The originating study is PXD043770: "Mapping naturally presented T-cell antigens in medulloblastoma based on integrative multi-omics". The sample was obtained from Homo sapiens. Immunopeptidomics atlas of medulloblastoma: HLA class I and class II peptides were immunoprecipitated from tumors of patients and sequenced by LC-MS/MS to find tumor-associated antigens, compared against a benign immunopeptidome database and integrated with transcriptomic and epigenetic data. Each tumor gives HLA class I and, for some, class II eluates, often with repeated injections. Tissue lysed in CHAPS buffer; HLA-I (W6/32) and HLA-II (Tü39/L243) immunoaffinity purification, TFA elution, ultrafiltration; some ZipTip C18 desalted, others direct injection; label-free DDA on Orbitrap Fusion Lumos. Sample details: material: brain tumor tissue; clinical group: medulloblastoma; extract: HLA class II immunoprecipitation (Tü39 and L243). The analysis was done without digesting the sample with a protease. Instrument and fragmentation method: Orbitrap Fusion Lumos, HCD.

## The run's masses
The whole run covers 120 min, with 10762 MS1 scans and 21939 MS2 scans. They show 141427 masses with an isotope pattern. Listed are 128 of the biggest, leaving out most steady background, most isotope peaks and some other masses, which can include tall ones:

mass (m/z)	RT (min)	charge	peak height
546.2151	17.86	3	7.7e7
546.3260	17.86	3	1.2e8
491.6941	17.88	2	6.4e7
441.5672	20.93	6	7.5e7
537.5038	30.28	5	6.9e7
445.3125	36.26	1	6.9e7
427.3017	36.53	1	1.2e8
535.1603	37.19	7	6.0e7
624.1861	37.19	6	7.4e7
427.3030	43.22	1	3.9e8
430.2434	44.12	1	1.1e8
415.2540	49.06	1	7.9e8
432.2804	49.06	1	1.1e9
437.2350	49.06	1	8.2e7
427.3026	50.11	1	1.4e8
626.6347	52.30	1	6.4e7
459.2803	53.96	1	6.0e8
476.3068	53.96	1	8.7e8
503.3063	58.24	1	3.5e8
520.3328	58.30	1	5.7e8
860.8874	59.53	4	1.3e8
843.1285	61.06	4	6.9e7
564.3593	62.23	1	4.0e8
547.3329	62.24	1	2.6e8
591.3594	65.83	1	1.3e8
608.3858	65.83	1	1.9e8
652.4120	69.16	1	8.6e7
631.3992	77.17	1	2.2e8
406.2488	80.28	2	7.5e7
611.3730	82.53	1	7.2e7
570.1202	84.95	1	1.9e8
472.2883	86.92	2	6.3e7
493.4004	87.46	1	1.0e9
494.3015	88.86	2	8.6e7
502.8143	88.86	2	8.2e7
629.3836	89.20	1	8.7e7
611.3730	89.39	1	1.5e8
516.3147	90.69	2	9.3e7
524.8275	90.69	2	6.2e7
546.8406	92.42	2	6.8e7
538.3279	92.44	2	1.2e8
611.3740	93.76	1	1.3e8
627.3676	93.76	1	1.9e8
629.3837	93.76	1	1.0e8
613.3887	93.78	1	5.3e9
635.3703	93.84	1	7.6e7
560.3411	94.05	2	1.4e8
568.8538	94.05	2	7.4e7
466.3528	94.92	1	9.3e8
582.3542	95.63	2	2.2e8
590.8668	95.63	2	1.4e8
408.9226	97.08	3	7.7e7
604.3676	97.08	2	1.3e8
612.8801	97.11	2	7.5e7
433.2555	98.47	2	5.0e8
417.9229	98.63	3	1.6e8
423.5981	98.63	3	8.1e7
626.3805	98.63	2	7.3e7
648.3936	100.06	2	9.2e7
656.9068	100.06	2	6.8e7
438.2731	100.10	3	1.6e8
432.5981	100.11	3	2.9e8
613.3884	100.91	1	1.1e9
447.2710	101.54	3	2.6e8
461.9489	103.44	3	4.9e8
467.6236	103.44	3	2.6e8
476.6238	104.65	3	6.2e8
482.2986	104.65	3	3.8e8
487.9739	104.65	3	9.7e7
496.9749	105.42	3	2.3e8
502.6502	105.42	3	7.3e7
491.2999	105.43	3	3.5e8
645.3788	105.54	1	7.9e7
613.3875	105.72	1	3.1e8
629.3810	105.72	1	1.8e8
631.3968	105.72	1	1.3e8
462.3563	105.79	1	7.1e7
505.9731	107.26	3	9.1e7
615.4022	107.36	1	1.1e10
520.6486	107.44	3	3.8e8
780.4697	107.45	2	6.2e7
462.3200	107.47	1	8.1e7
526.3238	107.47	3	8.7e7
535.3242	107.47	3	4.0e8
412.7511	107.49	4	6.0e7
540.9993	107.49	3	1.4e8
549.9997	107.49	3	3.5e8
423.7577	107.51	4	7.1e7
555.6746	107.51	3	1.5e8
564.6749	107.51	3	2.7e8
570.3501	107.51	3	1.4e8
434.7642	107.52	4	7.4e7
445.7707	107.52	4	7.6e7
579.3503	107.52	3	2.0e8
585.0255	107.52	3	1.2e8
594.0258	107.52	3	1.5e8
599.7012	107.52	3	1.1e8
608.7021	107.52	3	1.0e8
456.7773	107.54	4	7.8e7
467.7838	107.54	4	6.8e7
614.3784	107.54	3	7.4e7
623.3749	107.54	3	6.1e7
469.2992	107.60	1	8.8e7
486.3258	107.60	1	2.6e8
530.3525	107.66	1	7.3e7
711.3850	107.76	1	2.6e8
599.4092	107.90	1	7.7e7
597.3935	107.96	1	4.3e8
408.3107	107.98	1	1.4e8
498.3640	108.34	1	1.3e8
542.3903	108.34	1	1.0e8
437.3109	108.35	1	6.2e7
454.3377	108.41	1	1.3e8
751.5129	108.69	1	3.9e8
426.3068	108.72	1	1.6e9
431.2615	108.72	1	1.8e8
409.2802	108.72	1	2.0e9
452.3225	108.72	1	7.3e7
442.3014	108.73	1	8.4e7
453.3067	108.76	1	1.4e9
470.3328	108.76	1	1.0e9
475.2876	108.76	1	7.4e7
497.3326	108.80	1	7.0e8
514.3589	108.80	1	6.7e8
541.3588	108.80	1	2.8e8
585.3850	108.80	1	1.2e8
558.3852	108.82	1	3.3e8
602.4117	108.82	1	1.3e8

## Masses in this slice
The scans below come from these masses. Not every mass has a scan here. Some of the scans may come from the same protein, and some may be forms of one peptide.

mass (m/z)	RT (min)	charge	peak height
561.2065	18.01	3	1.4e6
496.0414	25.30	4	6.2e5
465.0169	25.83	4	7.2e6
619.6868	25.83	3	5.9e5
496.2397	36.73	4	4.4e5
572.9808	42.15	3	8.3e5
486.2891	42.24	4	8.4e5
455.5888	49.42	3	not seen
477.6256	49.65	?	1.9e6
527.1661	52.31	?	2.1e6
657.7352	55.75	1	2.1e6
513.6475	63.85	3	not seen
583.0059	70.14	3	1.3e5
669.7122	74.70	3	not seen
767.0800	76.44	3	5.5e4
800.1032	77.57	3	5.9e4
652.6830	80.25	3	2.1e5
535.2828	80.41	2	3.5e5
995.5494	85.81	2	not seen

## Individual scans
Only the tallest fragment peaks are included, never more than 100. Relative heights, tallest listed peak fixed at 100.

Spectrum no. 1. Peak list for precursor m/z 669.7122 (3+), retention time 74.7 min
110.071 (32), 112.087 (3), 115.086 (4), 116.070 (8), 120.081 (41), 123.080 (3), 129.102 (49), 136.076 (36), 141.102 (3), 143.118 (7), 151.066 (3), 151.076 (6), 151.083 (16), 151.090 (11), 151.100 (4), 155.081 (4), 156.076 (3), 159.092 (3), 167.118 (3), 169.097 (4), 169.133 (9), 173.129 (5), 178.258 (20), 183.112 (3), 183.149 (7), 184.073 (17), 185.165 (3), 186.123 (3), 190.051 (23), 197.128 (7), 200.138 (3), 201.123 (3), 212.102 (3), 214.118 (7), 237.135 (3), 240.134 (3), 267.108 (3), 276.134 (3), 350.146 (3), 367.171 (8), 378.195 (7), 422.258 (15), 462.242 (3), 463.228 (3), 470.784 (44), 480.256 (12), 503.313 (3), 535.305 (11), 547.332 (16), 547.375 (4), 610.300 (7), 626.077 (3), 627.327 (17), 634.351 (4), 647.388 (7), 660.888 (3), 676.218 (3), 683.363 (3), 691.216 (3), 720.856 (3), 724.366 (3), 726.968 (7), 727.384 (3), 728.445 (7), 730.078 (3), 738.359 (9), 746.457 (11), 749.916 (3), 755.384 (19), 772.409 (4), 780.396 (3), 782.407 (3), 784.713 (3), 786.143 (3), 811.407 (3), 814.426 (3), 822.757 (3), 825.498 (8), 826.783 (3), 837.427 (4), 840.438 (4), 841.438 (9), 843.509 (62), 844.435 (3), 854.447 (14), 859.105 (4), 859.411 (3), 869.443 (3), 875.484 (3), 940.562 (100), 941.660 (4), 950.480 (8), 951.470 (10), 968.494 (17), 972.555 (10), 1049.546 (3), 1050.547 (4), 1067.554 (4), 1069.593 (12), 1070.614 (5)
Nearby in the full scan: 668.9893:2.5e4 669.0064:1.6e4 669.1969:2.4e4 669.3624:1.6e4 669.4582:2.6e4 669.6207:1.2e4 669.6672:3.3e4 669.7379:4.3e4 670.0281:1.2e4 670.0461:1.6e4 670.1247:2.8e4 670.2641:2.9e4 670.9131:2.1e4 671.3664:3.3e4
Peak assignments: [(116.070, "y1"), (647.388, "y5"), (746.457, "y6"), (843.509, "y7"), (422.258, "y7++"), (940.562, "y8"), (470.784, "y8++"), (367.171, "b3"), (480.256, "b4"), (627.327, "b5"), (755.384, "b6"), (378.195, "b6++"), (854.447, "b7"), (968.494, "b8"), (1067.554, "b9"), (212.102, "b2-H2O"), (350.146, "b3-NH3"), (462.242, "b4-H2O"), (463.228, "b4-NH3"), (610.300, "b5-NH3"), (738.359, "b6-NH3"), (837.427, "b7-NH3"), (950.480, "b8-H2O"), (951.470, "b8-NH3"), (1049.546, "b9-H2O"), (727.384, "a6"), (169.133, "VP-CO internal"), (186.123, "VN-CO internal"), (197.128, "VP internal"), (214.118, "VN internal"), (276.134, "FQ internal"), (728.445, "PVIRVY internal"), (110.071, "immonium H"), (112.087, "immonium R-NH3"), (120.081, "immonium F"), (136.076, "immonium Y")]
Candidate: QTHIFQVNVPPVIRVYP
Match confidence: 99%
Source protein: Follistatin-related protein 5 (FSTL5, Q8N475)

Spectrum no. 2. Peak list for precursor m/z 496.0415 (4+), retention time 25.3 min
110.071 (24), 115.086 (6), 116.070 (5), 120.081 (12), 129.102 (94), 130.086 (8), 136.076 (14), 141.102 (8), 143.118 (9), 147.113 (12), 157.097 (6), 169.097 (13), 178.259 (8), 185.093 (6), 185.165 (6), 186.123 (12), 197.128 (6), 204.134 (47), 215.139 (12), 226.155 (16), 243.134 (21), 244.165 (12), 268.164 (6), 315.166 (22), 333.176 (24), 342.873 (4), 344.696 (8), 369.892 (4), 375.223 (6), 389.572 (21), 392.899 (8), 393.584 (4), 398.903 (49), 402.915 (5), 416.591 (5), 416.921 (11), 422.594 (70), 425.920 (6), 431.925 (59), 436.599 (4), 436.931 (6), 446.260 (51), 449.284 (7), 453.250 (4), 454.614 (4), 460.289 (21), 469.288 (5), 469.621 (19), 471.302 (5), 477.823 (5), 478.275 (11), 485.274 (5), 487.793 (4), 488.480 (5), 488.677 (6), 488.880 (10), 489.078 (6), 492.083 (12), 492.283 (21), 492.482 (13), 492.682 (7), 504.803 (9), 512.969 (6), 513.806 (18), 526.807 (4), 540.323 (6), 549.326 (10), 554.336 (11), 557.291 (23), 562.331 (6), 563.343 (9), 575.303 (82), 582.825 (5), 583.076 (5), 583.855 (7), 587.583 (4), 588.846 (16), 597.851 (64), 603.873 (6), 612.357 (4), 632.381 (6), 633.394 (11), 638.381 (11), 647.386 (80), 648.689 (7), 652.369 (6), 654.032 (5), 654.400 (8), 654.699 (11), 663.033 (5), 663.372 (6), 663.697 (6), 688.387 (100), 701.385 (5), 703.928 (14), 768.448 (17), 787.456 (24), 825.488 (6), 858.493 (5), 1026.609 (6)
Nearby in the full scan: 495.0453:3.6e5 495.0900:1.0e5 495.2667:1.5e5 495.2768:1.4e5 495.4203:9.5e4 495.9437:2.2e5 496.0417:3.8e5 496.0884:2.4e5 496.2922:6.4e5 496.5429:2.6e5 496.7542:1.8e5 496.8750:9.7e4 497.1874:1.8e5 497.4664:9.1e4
Peak assignments: [(147.113, "y1"), (204.134, "y2"), (333.176, "y3"), (446.260, "y4"), (575.303, "y5"), (688.387, "y6"), (344.696, "y6++"), (787.456, "y7"), (858.493, "y8"), (478.275, "y9++"), (185.093, "b2"), (157.097, "b3++"), (469.288, "b4"), (540.323, "b5"), (449.284, "b8++"), (1026.609, "b9"), (513.806, "b9++"), (342.873, "b9+++"), (562.331, "b10++"), (375.223, "b10+++"), (597.851, "b11++"), (398.903, "b11+++"), (647.386, "b12++"), (431.925, "b12+++"), (703.928, "b13++"), (469.621, "b13+++"), (768.448, "b14++"), (129.102, "y1-H2O"), (130.086, "y1-NH3"), (186.123, "y2-H2O"), (315.166, "y3-H2O"), (557.291, "y5-H2O"), (504.803, "b9-H2O++"), (588.846, "b11-H2O++"), (638.381, "b12-H2O++"), (141.102, "PA-CO internal"), (169.097, "PA internal"), (215.139, "LE-CO internal"), (226.155, "PK internal"), (243.134, "LE internal"), (268.164, "PAV internal")]
Candidate: SPKRATKKEPAVLELEGK
Match confidence: 99%
Source protein: Adenylyl cyclase-associated protein 1 (CAP1, Q01518)

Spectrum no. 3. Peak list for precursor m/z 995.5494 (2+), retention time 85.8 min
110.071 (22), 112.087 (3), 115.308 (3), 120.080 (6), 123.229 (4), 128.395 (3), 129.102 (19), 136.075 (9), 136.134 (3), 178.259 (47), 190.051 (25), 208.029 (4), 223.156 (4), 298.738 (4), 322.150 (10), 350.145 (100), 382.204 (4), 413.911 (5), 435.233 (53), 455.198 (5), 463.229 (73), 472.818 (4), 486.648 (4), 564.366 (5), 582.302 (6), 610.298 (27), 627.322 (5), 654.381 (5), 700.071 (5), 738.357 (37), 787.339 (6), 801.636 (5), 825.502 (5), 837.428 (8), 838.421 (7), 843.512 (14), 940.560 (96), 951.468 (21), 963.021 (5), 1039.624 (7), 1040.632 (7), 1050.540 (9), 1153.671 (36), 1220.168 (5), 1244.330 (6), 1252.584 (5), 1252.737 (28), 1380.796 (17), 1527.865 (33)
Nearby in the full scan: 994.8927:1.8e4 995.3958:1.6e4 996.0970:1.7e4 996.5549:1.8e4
Compared with scan 1, this peptide measures about 17.03 Da lighter. Shared peaks include scan 1's y7 and y8. Moved by the same mass: scan 1's b3 to 350.145, b4 to 463.229, b5 to 610.298, b6 to 738.357, b7 to 837.428.
Peak assignments: [(843.512, "y7"), (940.560, "y8"), (1039.624, "y9"), (1153.671, "y10"), (1252.737, "y11"), (1380.796, "y12"), (1527.865, "y13"), (350.145, "b3"), (463.229, "b4"), (610.298, "b5"), (738.357, "b6"), (837.428, "b7"), (951.468, "b8"), (1050.540, "b9"), (322.150, "a3"), (435.233, "a4"), (582.302, "a5"), (110.071, "immonium H"), (112.087, "immonium R-NH3"), (120.080, "immonium F"), (136.075, "immonium Y"), (1040.632, "y9 isotope")]
Candidate: (-17.03)-QTHIFQVNVPPVIRVYP
Match confidence: 99%
Source protein: Follistatin-related protein 5 (FSTL5, Q8N475)

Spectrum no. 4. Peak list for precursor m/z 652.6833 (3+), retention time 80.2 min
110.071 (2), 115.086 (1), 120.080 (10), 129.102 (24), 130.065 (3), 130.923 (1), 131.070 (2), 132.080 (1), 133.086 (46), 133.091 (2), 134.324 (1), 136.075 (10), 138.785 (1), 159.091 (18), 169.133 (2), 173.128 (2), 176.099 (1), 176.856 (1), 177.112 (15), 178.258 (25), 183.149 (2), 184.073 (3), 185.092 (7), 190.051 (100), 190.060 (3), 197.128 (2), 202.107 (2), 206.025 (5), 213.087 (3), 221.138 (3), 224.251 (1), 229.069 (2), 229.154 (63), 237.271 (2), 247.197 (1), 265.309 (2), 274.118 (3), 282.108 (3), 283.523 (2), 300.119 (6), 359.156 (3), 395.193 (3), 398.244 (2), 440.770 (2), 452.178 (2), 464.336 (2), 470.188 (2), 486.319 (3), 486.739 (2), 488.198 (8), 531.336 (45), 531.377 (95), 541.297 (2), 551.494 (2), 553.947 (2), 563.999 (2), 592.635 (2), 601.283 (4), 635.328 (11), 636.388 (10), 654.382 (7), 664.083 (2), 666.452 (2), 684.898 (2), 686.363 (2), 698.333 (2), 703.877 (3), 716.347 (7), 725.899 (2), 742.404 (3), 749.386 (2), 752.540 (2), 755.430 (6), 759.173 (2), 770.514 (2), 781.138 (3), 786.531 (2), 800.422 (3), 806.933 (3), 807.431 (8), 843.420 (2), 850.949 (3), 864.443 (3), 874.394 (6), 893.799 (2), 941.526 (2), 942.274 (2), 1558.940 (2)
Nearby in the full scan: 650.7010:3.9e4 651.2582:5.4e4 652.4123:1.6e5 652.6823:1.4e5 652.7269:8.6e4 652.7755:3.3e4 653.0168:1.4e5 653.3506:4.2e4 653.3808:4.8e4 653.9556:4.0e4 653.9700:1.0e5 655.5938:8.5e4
Peak assignments: [(229.154, "y2"), (716.347, "y6"), (213.087, "b2"), (300.119, "b3"), (541.297, "b5"), (654.382, "b6"), (755.430, "b7"), (941.526, "b9"), (684.898, "b12++"), (742.404, "b13++"), (864.443, "b15++"), (698.333, "y6-H2O"), (282.108, "b3-H2O"), (395.193, "b4-H2O"), (185.092, "a2"), (359.156, "KDD internal"), (488.198, "KDDE internal"), (159.091, "immonium W")]
Candidate: DPSLKLTVSWLKDDEPL
Match confidence: 99%
Source protein: Neurofascin (NFASC, O94856)

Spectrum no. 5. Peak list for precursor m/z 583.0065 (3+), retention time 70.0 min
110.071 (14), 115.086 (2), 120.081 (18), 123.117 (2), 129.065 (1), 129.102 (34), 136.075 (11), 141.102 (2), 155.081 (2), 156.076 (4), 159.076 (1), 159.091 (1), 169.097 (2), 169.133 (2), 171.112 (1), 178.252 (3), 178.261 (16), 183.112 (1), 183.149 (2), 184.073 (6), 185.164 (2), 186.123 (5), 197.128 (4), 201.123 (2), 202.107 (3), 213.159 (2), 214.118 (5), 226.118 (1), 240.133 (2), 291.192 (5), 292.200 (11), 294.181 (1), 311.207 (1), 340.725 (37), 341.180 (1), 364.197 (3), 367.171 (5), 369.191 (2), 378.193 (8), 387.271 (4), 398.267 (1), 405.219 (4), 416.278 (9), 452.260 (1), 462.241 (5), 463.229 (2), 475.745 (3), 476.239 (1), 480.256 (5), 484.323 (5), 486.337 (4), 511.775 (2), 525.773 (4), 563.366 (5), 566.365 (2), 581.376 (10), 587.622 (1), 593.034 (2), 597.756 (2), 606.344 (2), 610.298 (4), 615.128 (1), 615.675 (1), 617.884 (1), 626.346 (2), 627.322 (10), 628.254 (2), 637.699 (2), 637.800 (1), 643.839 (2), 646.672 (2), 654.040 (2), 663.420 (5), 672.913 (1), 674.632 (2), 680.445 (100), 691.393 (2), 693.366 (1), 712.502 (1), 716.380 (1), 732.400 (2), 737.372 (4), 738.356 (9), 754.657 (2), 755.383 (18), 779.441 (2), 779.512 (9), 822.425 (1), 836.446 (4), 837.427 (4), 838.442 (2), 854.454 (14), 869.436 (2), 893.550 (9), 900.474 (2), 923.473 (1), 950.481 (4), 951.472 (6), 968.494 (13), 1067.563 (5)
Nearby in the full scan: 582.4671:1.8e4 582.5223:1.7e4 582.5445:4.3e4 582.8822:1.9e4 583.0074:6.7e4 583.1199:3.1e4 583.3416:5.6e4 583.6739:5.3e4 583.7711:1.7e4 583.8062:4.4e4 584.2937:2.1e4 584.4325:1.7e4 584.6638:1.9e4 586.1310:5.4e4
Against scan 1, the neutral mass is about 260.12 Da lighter. Shared peaks include that scan's b3, b4, b5, b6, b6++, b7, b8 and b9. Moved by the same mass, divided by the ion's charge: that scan's y5 to 387.271 (y3 here), y6 to 486.337 (y4 here), y7++ to 292.200 (y5++ here), y8 to 680.445 (y6 here), y8++ to 340.725 (y6++ here).
Peak assignments: [(387.271, "y3"), (486.337, "y4"), (292.200, "y5++"), (680.445, "y6"), (340.725, "y6++"), (779.512, "y7"), (893.550, "y8"), (367.171, "b3"), (480.256, "b4"), (627.322, "b5"), (755.383, "b6"), (378.193, "b6++"), (854.454, "b7"), (968.494, "b8"), (1067.563, "b9"), (566.365, "y5-NH3"), (663.420, "y6-NH3"), (462.241, "b4-H2O"), (463.229, "b4-NH3"), (610.298, "b5-NH3"), (737.372, "b6-H2O"), (738.356, "b6-NH3"), (369.191, "b6-H2O++"), (836.446, "b7-H2O"), (837.427, "b7-NH3"), (950.481, "b8-H2O"), (951.472, "b8-NH3"), (475.745, "b8-H2O++"), (476.239, "b8-NH3++"), (525.773, "b9-NH3++"), (452.260, "a4"), (169.133, "VP-CO internal"), (185.164, "VI-CO internal"), (186.123, "VN-CO internal"), (197.128, "VP internal"), (213.159, "VI internal"), (214.118, "VN internal"), (294.181, "VPP internal"), (563.366, "PPVIR internal"), (110.071, "immonium H"), (120.081, "immonium F")]
Candidate: QTHIFQVNVPPVIRV
Match confidence: 99%
Source protein: Follistatin-related protein 5 (FSTL5, Q8N475)

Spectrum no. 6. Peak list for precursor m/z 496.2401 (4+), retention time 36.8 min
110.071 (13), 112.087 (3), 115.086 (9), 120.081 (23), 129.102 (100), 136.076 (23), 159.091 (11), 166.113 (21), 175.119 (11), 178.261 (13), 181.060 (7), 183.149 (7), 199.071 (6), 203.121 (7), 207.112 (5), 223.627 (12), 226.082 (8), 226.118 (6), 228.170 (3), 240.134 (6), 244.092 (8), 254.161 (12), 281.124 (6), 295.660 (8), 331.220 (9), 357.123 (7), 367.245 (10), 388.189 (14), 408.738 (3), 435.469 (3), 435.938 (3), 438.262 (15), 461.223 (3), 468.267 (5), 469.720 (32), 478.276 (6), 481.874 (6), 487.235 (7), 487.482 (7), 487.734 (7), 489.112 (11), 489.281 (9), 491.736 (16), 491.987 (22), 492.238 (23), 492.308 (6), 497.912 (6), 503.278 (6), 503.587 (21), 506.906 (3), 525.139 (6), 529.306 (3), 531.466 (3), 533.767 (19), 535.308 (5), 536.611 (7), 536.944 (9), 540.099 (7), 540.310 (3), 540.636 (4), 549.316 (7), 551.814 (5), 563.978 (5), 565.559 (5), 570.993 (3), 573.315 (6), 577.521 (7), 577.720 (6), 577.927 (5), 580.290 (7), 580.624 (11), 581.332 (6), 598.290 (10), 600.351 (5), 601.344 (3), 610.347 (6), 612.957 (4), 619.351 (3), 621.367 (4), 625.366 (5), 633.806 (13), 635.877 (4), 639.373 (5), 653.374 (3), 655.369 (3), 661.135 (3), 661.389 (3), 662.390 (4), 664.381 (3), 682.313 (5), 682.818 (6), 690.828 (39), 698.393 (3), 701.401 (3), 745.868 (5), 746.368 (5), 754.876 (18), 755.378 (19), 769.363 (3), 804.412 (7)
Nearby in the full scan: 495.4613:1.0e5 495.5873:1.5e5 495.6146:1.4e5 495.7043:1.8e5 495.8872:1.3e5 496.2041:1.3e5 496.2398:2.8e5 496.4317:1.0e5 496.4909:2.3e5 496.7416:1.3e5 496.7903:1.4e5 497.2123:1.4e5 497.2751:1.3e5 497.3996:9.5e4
Peak assignments: [(175.119, "y1"), (331.220, "y2"), (166.113, "y2++"), (223.627, "y3++"), (388.189, "y6++"), (469.720, "y7++"), (533.767, "y8++"), (598.290, "y9++"), (633.806, "y10++"), (690.828, "y11++"), (754.876, "y12++"), (503.587, "y12+++"), (804.412, "y13++"), (536.611, "y13+++"), (580.290, "y14+++"), (435.469, "y14++++"), (244.092, "b2"), (682.313, "y11-NH3++"), (745.868, "y12-H2O++"), (746.368, "y12-NH3++"), (226.082, "b2-H2O"), (357.123, "b3-H2O"), (769.363, "b7-H2O"), (491.736, "precursor-H2O++++"), (491.987, "precursor-NH3++++"), (112.087, "immonium R-NH3"), (136.076, "immonium Y"), (492.238, "precursor-NH3++++ isotope"), (536.944, "y13+++ isotope"), (580.624, "y14+++ isotope"), (682.818, "y11-NH3++ isotope"), (755.378, "y12++ isotope")]
Candidate: ENMVKNAEKYAEEDRR
Match confidence: 99%
Source protein: Stress-70 protein, mitochondrial (HSPA9, P38646)

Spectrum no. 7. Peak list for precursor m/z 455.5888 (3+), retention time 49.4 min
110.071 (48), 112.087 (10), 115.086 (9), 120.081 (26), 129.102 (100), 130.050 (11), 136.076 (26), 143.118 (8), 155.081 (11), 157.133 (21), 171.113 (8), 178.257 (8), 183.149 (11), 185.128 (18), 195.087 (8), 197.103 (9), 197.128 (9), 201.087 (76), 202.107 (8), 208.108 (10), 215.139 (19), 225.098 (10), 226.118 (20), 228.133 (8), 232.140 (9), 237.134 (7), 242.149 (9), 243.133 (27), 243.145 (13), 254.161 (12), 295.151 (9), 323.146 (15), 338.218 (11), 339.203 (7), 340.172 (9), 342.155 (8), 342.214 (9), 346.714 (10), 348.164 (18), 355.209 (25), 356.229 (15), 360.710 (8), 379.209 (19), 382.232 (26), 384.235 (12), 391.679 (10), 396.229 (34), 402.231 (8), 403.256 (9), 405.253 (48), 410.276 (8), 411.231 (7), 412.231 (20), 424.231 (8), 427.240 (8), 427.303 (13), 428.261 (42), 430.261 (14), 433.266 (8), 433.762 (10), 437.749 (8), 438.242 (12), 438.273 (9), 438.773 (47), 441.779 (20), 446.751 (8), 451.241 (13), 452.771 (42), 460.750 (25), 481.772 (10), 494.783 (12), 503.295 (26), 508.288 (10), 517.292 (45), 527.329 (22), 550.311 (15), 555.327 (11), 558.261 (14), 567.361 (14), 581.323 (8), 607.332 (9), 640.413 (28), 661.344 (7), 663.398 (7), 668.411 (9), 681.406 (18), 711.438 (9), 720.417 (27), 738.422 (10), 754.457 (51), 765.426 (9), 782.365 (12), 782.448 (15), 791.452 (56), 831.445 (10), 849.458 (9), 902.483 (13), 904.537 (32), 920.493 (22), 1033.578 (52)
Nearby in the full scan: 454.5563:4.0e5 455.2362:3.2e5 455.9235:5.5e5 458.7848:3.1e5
Peak assignments: [(323.146, "b4"), (451.241, "b5"), (550.311, "b6"), (607.332, "b7"), (720.417, "b8"), (360.710, "b8++"), (791.452, "b9"), (396.229, "b9++"), (904.537, "b10"), (452.771, "b10++"), (1033.578, "b11"), (517.292, "b11++"), (201.087, "y2-H2O"), (508.288, "b11-H2O++"), (295.151, "a4"), (242.149, "GLA internal"), (110.071, "immonium H")]
Candidate: AGGHKVGLALELEA
Match confidence: 99%
Source protein: Non-selective voltage-gated ion channel VDAC2 (VDAC2, P45880)

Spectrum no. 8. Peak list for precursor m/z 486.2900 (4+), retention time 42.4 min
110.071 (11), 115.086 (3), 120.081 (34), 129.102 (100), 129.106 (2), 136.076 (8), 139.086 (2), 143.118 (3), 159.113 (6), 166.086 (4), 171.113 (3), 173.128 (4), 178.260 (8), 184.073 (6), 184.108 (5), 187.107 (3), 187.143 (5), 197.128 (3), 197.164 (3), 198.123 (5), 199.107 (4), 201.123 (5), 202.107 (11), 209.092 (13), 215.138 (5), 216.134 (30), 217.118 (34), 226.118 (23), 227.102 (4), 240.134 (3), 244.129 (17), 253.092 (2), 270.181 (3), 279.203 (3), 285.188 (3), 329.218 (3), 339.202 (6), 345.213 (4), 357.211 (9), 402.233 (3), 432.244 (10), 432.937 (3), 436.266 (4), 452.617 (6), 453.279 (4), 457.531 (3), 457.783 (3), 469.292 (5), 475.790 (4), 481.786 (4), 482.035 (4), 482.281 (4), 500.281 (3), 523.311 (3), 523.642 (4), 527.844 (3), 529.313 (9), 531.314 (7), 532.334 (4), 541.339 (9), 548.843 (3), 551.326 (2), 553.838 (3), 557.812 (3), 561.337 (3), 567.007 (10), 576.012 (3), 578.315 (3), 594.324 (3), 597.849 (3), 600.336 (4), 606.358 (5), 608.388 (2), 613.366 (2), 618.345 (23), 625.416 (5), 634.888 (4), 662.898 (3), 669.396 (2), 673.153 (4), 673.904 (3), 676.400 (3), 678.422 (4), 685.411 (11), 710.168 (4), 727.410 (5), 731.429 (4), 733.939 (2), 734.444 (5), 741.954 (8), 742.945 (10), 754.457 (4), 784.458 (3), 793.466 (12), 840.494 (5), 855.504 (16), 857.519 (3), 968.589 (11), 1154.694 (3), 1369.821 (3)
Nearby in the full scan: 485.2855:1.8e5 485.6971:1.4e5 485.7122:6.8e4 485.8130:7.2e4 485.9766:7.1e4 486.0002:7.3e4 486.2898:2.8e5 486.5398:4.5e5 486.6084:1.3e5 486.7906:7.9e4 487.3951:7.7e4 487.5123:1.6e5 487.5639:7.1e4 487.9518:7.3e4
Peak assignments: [(217.118, "y2"), (345.213, "y3"), (432.244, "y4"), (531.314, "y5"), (618.345, "y6"), (731.429, "y7"), (678.422, "y12++"), (452.617, "y12+++"), (742.945, "y13++"), (793.466, "y14++"), (529.313, "y14+++"), (567.007, "y15+++"), (457.531, "y16++++"), (244.129, "b2"), (357.211, "b3"), (606.358, "b10++"), (662.898, "b11++"), (576.012, "b15+++"), (199.107, "y2-H2O"), (600.336, "y6-H2O"), (613.366, "y11-NH3++"), (733.939, "y13-H2O++"), (784.458, "y14-H2O++"), (226.118, "b2-H2O"), (227.102, "b2-NH3"), (339.202, "b3-H2O"), (597.849, "b10-NH3++"), (216.134, "a2"), (329.218, "a3"), (481.786, "precursor-H2O++++"), (482.035, "precursor-NH3++++"), (402.233, "SVSK internal"), (500.281, "TELR internal"), (457.783, "y16++++ isotope")]
Candidate: DKITELRVQKLSVSKPT
Match confidence: 99%
Source protein: V-set and immunoglobulin domain-containing protein 4 (VSIG4, Q9Y279)

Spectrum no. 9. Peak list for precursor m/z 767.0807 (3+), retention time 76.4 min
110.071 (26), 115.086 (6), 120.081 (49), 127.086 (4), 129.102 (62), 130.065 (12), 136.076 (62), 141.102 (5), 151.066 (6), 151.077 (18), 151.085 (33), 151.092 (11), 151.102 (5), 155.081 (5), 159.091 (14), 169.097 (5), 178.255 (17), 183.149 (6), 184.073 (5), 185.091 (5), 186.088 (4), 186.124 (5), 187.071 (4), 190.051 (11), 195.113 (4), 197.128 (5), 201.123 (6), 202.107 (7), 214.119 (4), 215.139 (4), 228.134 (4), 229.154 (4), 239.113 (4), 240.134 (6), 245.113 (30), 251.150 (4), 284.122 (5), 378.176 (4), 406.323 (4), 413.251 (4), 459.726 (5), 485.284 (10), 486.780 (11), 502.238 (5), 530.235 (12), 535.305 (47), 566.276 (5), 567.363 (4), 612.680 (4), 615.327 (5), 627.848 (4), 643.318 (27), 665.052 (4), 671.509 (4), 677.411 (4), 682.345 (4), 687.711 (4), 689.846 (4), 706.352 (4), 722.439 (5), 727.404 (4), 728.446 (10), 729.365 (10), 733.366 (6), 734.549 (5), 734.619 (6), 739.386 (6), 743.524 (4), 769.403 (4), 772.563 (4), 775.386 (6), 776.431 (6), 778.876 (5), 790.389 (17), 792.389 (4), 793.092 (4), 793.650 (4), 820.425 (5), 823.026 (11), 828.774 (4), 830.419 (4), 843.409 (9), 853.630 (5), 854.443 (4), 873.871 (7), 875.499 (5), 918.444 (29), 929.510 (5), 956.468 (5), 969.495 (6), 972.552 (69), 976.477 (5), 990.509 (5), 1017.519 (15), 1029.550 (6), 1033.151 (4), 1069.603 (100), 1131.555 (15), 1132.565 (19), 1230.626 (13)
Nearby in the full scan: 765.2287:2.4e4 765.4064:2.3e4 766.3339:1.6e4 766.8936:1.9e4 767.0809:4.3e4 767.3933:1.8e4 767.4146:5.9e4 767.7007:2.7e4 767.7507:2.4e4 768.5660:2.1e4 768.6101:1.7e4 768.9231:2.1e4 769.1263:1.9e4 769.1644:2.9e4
Peak assignments: [(245.113, "y2"), (776.431, "y6"), (875.499, "y7"), (972.552, "y8"), (486.780, "y8++"), (1069.603, "y9"), (535.305, "y9++"), (530.235, "b4"), (643.318, "b5"), (790.389, "b6"), (918.444, "b7"), (459.726, "b7++"), (1017.519, "b8"), (1131.555, "b9"), (566.276, "b9++"), (1230.626, "b10"), (502.238, "a4"), (615.327, "a5"), (186.124, "VN-CO internal"), (195.113, "PP internal"), (197.128, "VP internal"), (214.119, "VN internal"), (228.134, "QV internal"), (239.113, "TH internal"), (251.150, "HI internal"), (728.446, "PVIRVY internal"), (110.071, "immonium H"), (120.081, "immonium F"), (136.076, "immonium Y"), (1132.565, "b9 isotope")]
Candidate: YQTHIFQVNVPPVIRVYPE
Match confidence: 99%
Source protein: Follistatin-related protein 5 (FSTL5, Q8N475)

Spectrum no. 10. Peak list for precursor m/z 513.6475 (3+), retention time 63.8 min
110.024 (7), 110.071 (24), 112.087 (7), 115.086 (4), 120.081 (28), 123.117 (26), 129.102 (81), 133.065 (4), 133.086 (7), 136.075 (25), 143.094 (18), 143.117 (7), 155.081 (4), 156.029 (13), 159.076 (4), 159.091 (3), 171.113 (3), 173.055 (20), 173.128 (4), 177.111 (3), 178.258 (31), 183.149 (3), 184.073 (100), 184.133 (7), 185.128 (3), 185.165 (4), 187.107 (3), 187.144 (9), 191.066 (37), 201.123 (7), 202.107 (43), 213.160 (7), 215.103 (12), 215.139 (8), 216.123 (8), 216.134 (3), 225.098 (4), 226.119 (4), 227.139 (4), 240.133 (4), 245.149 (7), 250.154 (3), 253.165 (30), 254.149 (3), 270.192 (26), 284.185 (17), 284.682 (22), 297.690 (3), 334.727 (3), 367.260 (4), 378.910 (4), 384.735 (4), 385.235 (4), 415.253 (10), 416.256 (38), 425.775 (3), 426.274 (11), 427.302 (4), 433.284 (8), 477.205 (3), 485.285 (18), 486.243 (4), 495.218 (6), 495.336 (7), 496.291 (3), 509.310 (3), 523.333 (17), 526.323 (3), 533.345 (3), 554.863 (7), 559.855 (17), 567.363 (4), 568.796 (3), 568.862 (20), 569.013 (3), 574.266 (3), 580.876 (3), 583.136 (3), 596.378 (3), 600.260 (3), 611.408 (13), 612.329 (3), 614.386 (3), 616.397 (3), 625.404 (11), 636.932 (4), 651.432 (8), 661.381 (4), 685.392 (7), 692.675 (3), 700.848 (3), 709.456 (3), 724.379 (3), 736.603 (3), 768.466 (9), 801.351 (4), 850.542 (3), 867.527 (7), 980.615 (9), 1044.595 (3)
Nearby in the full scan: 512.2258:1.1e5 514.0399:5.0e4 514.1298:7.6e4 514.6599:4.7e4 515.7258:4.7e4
Peak assignments: [(191.066, "y2"), (270.192, "b2"), (523.333, "b5"), (651.432, "b6"), (433.284, "b8++"), (533.345, "b10++"), (568.862, "b11++"), (625.404, "b12++"), (173.055, "y2-H2O"), (253.165, "b2-NH3"), (559.855, "b11-H2O++"), (616.397, "b12-H2O++"), (112.087, "immonium R-NH3")]
Candidate: LRPGVKLTLSALVDG
Match confidence: 99%
Source protein: Non-selective voltage-gated ion channel VDAC2 (VDAC2, P45880)

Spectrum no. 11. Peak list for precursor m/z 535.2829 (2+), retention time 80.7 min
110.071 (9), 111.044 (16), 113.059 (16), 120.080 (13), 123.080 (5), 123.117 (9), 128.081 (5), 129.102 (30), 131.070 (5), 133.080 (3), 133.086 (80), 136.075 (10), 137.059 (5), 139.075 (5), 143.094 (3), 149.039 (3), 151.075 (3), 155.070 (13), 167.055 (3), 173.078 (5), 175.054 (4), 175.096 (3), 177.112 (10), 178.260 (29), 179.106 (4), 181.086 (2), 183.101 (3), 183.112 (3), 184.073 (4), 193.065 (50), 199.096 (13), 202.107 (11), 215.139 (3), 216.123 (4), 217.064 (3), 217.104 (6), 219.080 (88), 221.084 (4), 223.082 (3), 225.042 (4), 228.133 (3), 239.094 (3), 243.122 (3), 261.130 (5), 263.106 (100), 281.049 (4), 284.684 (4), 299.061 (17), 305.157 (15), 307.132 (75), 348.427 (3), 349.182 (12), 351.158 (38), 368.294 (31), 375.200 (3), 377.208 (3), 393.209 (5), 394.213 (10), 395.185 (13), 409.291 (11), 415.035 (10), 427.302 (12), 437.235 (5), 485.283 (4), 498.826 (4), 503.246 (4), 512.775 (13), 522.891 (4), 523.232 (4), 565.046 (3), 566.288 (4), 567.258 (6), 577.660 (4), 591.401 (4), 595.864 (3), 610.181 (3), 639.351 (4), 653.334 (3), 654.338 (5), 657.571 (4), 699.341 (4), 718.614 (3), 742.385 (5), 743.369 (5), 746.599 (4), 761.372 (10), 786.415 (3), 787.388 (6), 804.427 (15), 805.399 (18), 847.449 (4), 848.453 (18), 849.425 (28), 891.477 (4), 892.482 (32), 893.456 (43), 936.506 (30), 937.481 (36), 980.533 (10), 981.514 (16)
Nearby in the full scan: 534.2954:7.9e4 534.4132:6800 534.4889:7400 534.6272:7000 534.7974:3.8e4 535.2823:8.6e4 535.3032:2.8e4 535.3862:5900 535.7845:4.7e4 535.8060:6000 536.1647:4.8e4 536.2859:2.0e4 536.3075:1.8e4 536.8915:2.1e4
Peak assignments: none
Candidate: none found

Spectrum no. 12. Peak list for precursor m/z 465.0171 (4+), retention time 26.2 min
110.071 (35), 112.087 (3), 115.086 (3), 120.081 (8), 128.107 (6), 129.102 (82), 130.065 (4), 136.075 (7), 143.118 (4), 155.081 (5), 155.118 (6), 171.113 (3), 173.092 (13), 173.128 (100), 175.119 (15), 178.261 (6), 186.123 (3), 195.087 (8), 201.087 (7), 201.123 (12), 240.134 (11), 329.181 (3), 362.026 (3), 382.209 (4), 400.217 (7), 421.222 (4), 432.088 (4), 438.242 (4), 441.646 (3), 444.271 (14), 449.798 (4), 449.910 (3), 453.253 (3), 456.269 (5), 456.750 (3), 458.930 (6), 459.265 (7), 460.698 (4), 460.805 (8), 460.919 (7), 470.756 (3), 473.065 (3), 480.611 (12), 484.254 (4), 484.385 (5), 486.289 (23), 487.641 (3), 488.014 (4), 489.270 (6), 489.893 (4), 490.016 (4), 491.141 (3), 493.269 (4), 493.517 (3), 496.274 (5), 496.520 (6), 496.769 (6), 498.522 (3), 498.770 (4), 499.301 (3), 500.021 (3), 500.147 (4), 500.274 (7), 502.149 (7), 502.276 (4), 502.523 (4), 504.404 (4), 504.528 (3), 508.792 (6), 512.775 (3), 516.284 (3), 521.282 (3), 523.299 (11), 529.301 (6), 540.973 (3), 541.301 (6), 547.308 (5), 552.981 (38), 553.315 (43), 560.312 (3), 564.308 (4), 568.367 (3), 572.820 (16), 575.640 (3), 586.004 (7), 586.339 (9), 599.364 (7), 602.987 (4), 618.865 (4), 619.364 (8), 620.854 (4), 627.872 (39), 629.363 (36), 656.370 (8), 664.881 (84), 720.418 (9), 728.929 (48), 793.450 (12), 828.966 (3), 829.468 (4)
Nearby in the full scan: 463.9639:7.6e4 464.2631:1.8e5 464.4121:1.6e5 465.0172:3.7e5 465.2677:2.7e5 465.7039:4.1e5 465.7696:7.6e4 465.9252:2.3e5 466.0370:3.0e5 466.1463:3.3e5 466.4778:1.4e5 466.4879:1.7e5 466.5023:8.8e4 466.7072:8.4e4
Peak assignments: [(175.119, "y1"), (568.367, "y4"), (444.271, "y6++"), (508.792, "y7++"), (572.820, "y8++"), (629.363, "y9++"), (664.881, "y10++"), (728.929, "y11++"), (486.289, "y11+++"), (793.450, "y12++"), (828.966, "y13++"), (552.981, "y13+++"), (586.004, "y14+++"), (201.123, "b2"), (529.301, "b5"), (500.274, "y7-NH3++"), (564.308, "y8-NH3++"), (620.854, "y9-NH3++"), (656.370, "y10-NH3++"), (720.418, "y11-NH3++"), (173.128, "a2"), (143.118, "VA-CO internal"), (171.113, "VA internal"), (173.092, "AE-CO internal"), (201.087, "AE internal"), (329.181, "AEK internal"), (400.217, "AEKA internal"), (110.071, "immonium H"), (112.087, "immonium R-NH3"), (136.075, "immonium Y"), (553.315, "y13+++ isotope"), (586.339, "y14+++ isotope"), (829.468, "y13++ isotope")]
Candidate: TVAEKALQEYRKKHR
Match confidence: 99%
Source protein: Clusterin (CLU, P10909)

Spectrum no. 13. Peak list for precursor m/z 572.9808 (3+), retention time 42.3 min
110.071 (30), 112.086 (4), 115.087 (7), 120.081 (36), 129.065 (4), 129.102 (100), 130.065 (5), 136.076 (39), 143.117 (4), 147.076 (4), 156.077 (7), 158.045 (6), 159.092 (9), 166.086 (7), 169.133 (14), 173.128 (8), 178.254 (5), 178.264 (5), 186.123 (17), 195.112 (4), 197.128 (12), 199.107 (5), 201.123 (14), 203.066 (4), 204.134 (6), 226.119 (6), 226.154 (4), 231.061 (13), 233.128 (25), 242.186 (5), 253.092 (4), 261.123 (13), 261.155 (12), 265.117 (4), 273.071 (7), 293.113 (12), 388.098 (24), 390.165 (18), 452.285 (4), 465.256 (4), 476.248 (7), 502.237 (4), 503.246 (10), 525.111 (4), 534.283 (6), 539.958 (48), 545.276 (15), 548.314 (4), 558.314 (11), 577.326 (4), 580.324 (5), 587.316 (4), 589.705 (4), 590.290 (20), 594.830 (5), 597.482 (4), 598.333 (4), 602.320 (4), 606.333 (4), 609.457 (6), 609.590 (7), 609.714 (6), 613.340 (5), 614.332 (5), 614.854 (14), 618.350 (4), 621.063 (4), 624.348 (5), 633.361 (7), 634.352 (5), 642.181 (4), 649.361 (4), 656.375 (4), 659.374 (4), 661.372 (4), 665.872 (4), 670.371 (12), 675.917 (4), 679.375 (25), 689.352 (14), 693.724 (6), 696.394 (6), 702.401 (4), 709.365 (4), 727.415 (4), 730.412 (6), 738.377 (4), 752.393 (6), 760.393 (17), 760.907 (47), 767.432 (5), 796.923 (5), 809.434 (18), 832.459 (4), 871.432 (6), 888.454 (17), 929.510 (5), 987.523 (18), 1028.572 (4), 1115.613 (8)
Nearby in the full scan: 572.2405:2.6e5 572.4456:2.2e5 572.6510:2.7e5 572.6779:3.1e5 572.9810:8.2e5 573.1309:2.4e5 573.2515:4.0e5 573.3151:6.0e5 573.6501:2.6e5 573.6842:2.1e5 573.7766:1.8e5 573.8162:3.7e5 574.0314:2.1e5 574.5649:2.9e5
Peak assignments: [(204.134, "y2"), (261.155, "y3"), (195.112, "y4++"), (476.248, "y5"), (590.290, "y6"), (689.352, "y7"), (760.393, "y8"), (888.454, "y9"), (987.523, "y10"), (1115.613, "y11"), (558.314, "y11++"), (614.854, "y12++"), (679.375, "y13++"), (760.907, "y14++"), (809.434, "y15++"), (539.958, "y15+++"), (197.128, "b2"), (602.320, "b5"), (730.412, "b6"), (1028.572, "b9"), (186.123, "y2-H2O"), (871.432, "y9-NH3"), (670.371, "y13-H2O++"), (752.393, "y14-NH3++"), (169.133, "a2"), (390.165, "PYE internal"), (503.246, "PYEI internal"), (136.076, "immonium Y")]
Candidate: VPYEIKVQAVNSQGKG
Match confidence: 99%
Source protein: Neural cell adhesion molecule L1 (L1CAM, P32004)

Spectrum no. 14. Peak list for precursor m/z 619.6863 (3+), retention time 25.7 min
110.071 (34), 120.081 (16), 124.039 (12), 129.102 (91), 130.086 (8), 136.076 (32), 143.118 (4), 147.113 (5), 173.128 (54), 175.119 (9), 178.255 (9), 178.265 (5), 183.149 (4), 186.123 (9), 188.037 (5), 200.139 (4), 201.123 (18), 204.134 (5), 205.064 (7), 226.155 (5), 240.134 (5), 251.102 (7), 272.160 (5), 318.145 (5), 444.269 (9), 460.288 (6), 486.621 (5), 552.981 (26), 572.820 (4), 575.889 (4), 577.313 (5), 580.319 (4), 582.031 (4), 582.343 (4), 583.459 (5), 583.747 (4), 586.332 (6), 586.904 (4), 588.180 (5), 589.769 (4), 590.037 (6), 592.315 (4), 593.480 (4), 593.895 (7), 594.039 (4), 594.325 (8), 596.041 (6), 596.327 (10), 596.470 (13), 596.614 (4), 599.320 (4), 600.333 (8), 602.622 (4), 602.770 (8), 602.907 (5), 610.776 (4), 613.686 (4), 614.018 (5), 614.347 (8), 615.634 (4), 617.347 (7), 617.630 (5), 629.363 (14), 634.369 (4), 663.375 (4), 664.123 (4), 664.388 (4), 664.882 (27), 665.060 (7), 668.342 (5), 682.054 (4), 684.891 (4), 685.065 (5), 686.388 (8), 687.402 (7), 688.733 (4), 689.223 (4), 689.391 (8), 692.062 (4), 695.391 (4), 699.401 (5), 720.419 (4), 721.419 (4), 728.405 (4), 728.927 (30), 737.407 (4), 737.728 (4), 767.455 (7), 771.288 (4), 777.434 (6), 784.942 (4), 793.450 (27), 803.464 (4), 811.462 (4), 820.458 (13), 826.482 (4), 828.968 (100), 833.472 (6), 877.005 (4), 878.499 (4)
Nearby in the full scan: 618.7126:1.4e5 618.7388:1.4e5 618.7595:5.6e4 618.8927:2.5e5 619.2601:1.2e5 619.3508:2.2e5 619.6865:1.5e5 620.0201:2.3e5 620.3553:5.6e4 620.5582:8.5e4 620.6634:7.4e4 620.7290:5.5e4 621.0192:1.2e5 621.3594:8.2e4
Same neutral mass as scan 12, at another charge. Shared peaks include that scan's y6++, y8++, y9++, y10++, y11++, y12++, y13++ and y13+++.
Peak assignments: [(175.119, "y1"), (444.269, "y6++"), (572.820, "y8++"), (629.363, "y9++"), (664.882, "y10++"), (728.927, "y11++"), (793.450, "y12++"), (828.968, "y13++"), (552.981, "y13+++"), (878.499, "y14++"), (201.123, "b2"), (272.160, "b3"), (600.333, "b6"), (720.419, "y11-NH3++"), (784.942, "y12-NH3++"), (820.458, "y13-NH3++"), (173.128, "a2"), (613.686, "precursor-H2O+++"), (200.139, "KA internal"), (110.071, "immonium H"), (136.076, "immonium Y"), (614.018, "precursor-H2O+++ isotope"), (614.347, "precursor-H2O+++ 2nd isotope")]
Candidate: TVAEKALQEYRKKHR
Match confidence: 99%
Source protein: Clusterin (CLU, P10909)

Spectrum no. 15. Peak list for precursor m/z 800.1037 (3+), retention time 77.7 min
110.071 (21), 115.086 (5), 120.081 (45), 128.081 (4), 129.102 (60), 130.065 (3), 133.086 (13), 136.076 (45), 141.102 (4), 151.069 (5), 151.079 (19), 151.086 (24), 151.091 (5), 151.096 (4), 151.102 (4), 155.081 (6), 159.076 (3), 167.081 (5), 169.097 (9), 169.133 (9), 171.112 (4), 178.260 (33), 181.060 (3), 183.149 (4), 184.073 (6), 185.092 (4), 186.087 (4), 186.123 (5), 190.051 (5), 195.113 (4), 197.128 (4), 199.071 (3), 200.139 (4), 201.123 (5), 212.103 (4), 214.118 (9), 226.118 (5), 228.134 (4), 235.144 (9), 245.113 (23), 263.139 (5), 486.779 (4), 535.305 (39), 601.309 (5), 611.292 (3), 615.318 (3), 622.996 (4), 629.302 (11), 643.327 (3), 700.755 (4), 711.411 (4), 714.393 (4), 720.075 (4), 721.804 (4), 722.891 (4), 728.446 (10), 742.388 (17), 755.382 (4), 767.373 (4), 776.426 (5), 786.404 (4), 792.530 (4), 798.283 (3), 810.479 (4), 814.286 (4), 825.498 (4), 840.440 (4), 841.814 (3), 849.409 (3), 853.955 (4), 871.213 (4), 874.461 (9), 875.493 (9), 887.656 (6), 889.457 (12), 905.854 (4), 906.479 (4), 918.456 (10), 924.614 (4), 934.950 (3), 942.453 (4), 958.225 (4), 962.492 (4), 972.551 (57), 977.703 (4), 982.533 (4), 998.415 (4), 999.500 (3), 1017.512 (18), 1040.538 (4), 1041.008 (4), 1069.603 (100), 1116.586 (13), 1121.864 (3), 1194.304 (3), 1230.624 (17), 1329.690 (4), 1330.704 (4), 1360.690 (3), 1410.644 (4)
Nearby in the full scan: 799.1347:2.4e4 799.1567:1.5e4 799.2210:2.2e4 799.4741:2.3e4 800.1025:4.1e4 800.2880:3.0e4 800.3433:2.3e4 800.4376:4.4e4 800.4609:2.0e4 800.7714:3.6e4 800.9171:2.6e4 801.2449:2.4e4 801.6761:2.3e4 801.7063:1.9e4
Relative to scan 9, the neutral mass is about 99.07 Da heavier. The peaks in common include scan 9's y2, y6, y7, y8, y8++, y9 and y9++. Moved by the same mass: that scan's b4 to 629.302 (b5 here), b5 to 742.388 (b6 here), b6 to 889.457 (b7 here), b7 to 1017.512 (b8 here), b8 to 1116.586 (b9 here).
Peak assignments: [(245.113, "y2"), (776.426, "y6"), (875.493, "y7"), (972.551, "y8"), (486.779, "y8++"), (1069.603, "y9"), (535.305, "y9++"), (263.139, "b2"), (629.302, "b5"), (742.388, "b6"), (889.457, "b7"), (1017.512, "b8"), (1116.586, "b9"), (1230.624, "b10"), (1329.690, "b11"), (611.292, "b5-H2O"), (999.500, "b8-H2O"), (235.144, "a2"), (601.309, "a5"), (714.393, "a6"), (169.133, "VP-CO internal"), (186.123, "VN-CO internal"), (195.113, "PP internal"), (197.128, "VP internal"), (200.139, "QV-CO internal"), (214.118, "VN internal"), (228.134, "QV internal"), (728.446, "PVIRVY internal"), (110.071, "immonium H"), (120.081, "immonium F"), (136.076, "immonium Y"), (1330.704, "b11 isotope")]
Candidate: VYQTHIFQVNVPPVIRVYPE
Match confidence: 99%
Source protein: Follistatin-related protein 5 (FSTL5, Q8N475)

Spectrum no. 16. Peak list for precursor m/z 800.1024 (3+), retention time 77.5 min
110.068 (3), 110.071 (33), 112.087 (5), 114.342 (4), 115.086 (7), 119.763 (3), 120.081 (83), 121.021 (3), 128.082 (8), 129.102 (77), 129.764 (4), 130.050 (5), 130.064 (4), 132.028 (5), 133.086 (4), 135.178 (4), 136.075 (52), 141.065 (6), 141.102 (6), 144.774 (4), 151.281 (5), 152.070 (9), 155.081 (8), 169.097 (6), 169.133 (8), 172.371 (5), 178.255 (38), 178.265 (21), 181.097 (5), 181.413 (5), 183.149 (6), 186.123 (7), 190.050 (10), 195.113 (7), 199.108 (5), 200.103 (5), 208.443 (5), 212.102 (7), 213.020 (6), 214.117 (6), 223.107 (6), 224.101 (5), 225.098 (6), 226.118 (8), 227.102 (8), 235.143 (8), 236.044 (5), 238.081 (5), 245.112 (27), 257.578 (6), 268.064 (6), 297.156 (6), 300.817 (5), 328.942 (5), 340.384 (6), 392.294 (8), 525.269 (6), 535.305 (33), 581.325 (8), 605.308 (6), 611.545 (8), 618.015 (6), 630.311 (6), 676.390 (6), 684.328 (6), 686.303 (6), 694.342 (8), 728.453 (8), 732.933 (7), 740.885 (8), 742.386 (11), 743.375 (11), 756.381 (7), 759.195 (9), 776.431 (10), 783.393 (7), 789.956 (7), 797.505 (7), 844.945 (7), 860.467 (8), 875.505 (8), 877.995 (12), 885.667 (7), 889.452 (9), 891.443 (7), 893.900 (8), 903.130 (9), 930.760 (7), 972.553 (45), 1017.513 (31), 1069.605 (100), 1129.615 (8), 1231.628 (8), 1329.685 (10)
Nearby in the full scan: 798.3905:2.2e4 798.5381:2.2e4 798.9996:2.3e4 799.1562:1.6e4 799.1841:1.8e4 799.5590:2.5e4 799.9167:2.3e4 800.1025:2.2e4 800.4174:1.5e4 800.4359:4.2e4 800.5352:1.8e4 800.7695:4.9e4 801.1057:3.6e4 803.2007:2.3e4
The same precursor as scan 15 and at about the same time. Shared peaks include that scan's b8, b11, y2, y6, y7, y8, y9 and y9++.
Peak assignments: [(245.112, "y2"), (776.431, "y6"), (875.505, "y7"), (972.553, "y8"), (1069.605, "y9"), (535.305, "y9++"), (742.386, "b6"), (889.452, "b7"), (1017.513, "b8"), (1329.685, "b11"), (130.050, "y1-H2O"), (227.102, "y2-H2O"), (235.143, "a2"), (186.123, "VN-CO internal"), (195.113, "PP internal"), (214.117, "VN internal"), (110.071, "immonium H"), (112.087, "immonium R-NH3"), (120.081, "immonium F"), (136.075, "immonium Y")]
Candidate: VYQTHIFQVNVPPVIRVYPE
Match confidence: 90%
Source protein: Follistatin-related protein 5 (FSTL5, Q8N475)

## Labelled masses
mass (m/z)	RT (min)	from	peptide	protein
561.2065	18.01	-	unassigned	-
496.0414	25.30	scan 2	SPKRATKKEPAVLELEGK	CAP1
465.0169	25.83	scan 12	TVAEKALQEYRKKHR	CLU
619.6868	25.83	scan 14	TVAEKALQEYRKKHR	CLU
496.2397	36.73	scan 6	ENMVKNAEKYAEEDRR	HSPA9
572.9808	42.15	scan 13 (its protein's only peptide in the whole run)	VPYEIKVQAVNSQGKG	L1CAM (rests on one peptide)
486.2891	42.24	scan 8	DKITELRVQKLSVSKPT	VSIG4
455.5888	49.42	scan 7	AGGHKVGLALELEA	VDAC2
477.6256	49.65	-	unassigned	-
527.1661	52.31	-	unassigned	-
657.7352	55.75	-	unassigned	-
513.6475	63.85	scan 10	LRPGVKLTLSALVDG	VDAC2
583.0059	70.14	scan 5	QTHIFQVNVPPVIRV	FSTL5
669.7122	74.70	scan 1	QTHIFQVNVPPVIRVYP	FSTL5
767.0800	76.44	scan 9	YQTHIFQVNVPPVIRVYPE	FSTL5
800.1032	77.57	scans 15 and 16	VYQTHIFQVNVPPVIRVYPE	FSTL5
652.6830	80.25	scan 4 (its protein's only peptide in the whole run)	DPSLKLTVSWLKDDEPL	NFASC (rests on one peptide)
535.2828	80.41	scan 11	unassigned	-
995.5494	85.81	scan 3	(-17.03)-QTHIFQVNVPPVIRVYP	FSTL5

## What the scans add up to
- Scans 1, 3, 5, 9, 15 and 16: 4 peptides of Follistatin-related protein 5 (FSTL5, Q8N475). These scans cover residues 329-348 of its 847 residues.
- Scans 7 and 10: 2 peptides of Non-selective voltage-gated ion channel VDAC2 (VDAC2, P45880). These scans cover residues 262-276 and 281-294 of its 294 residues.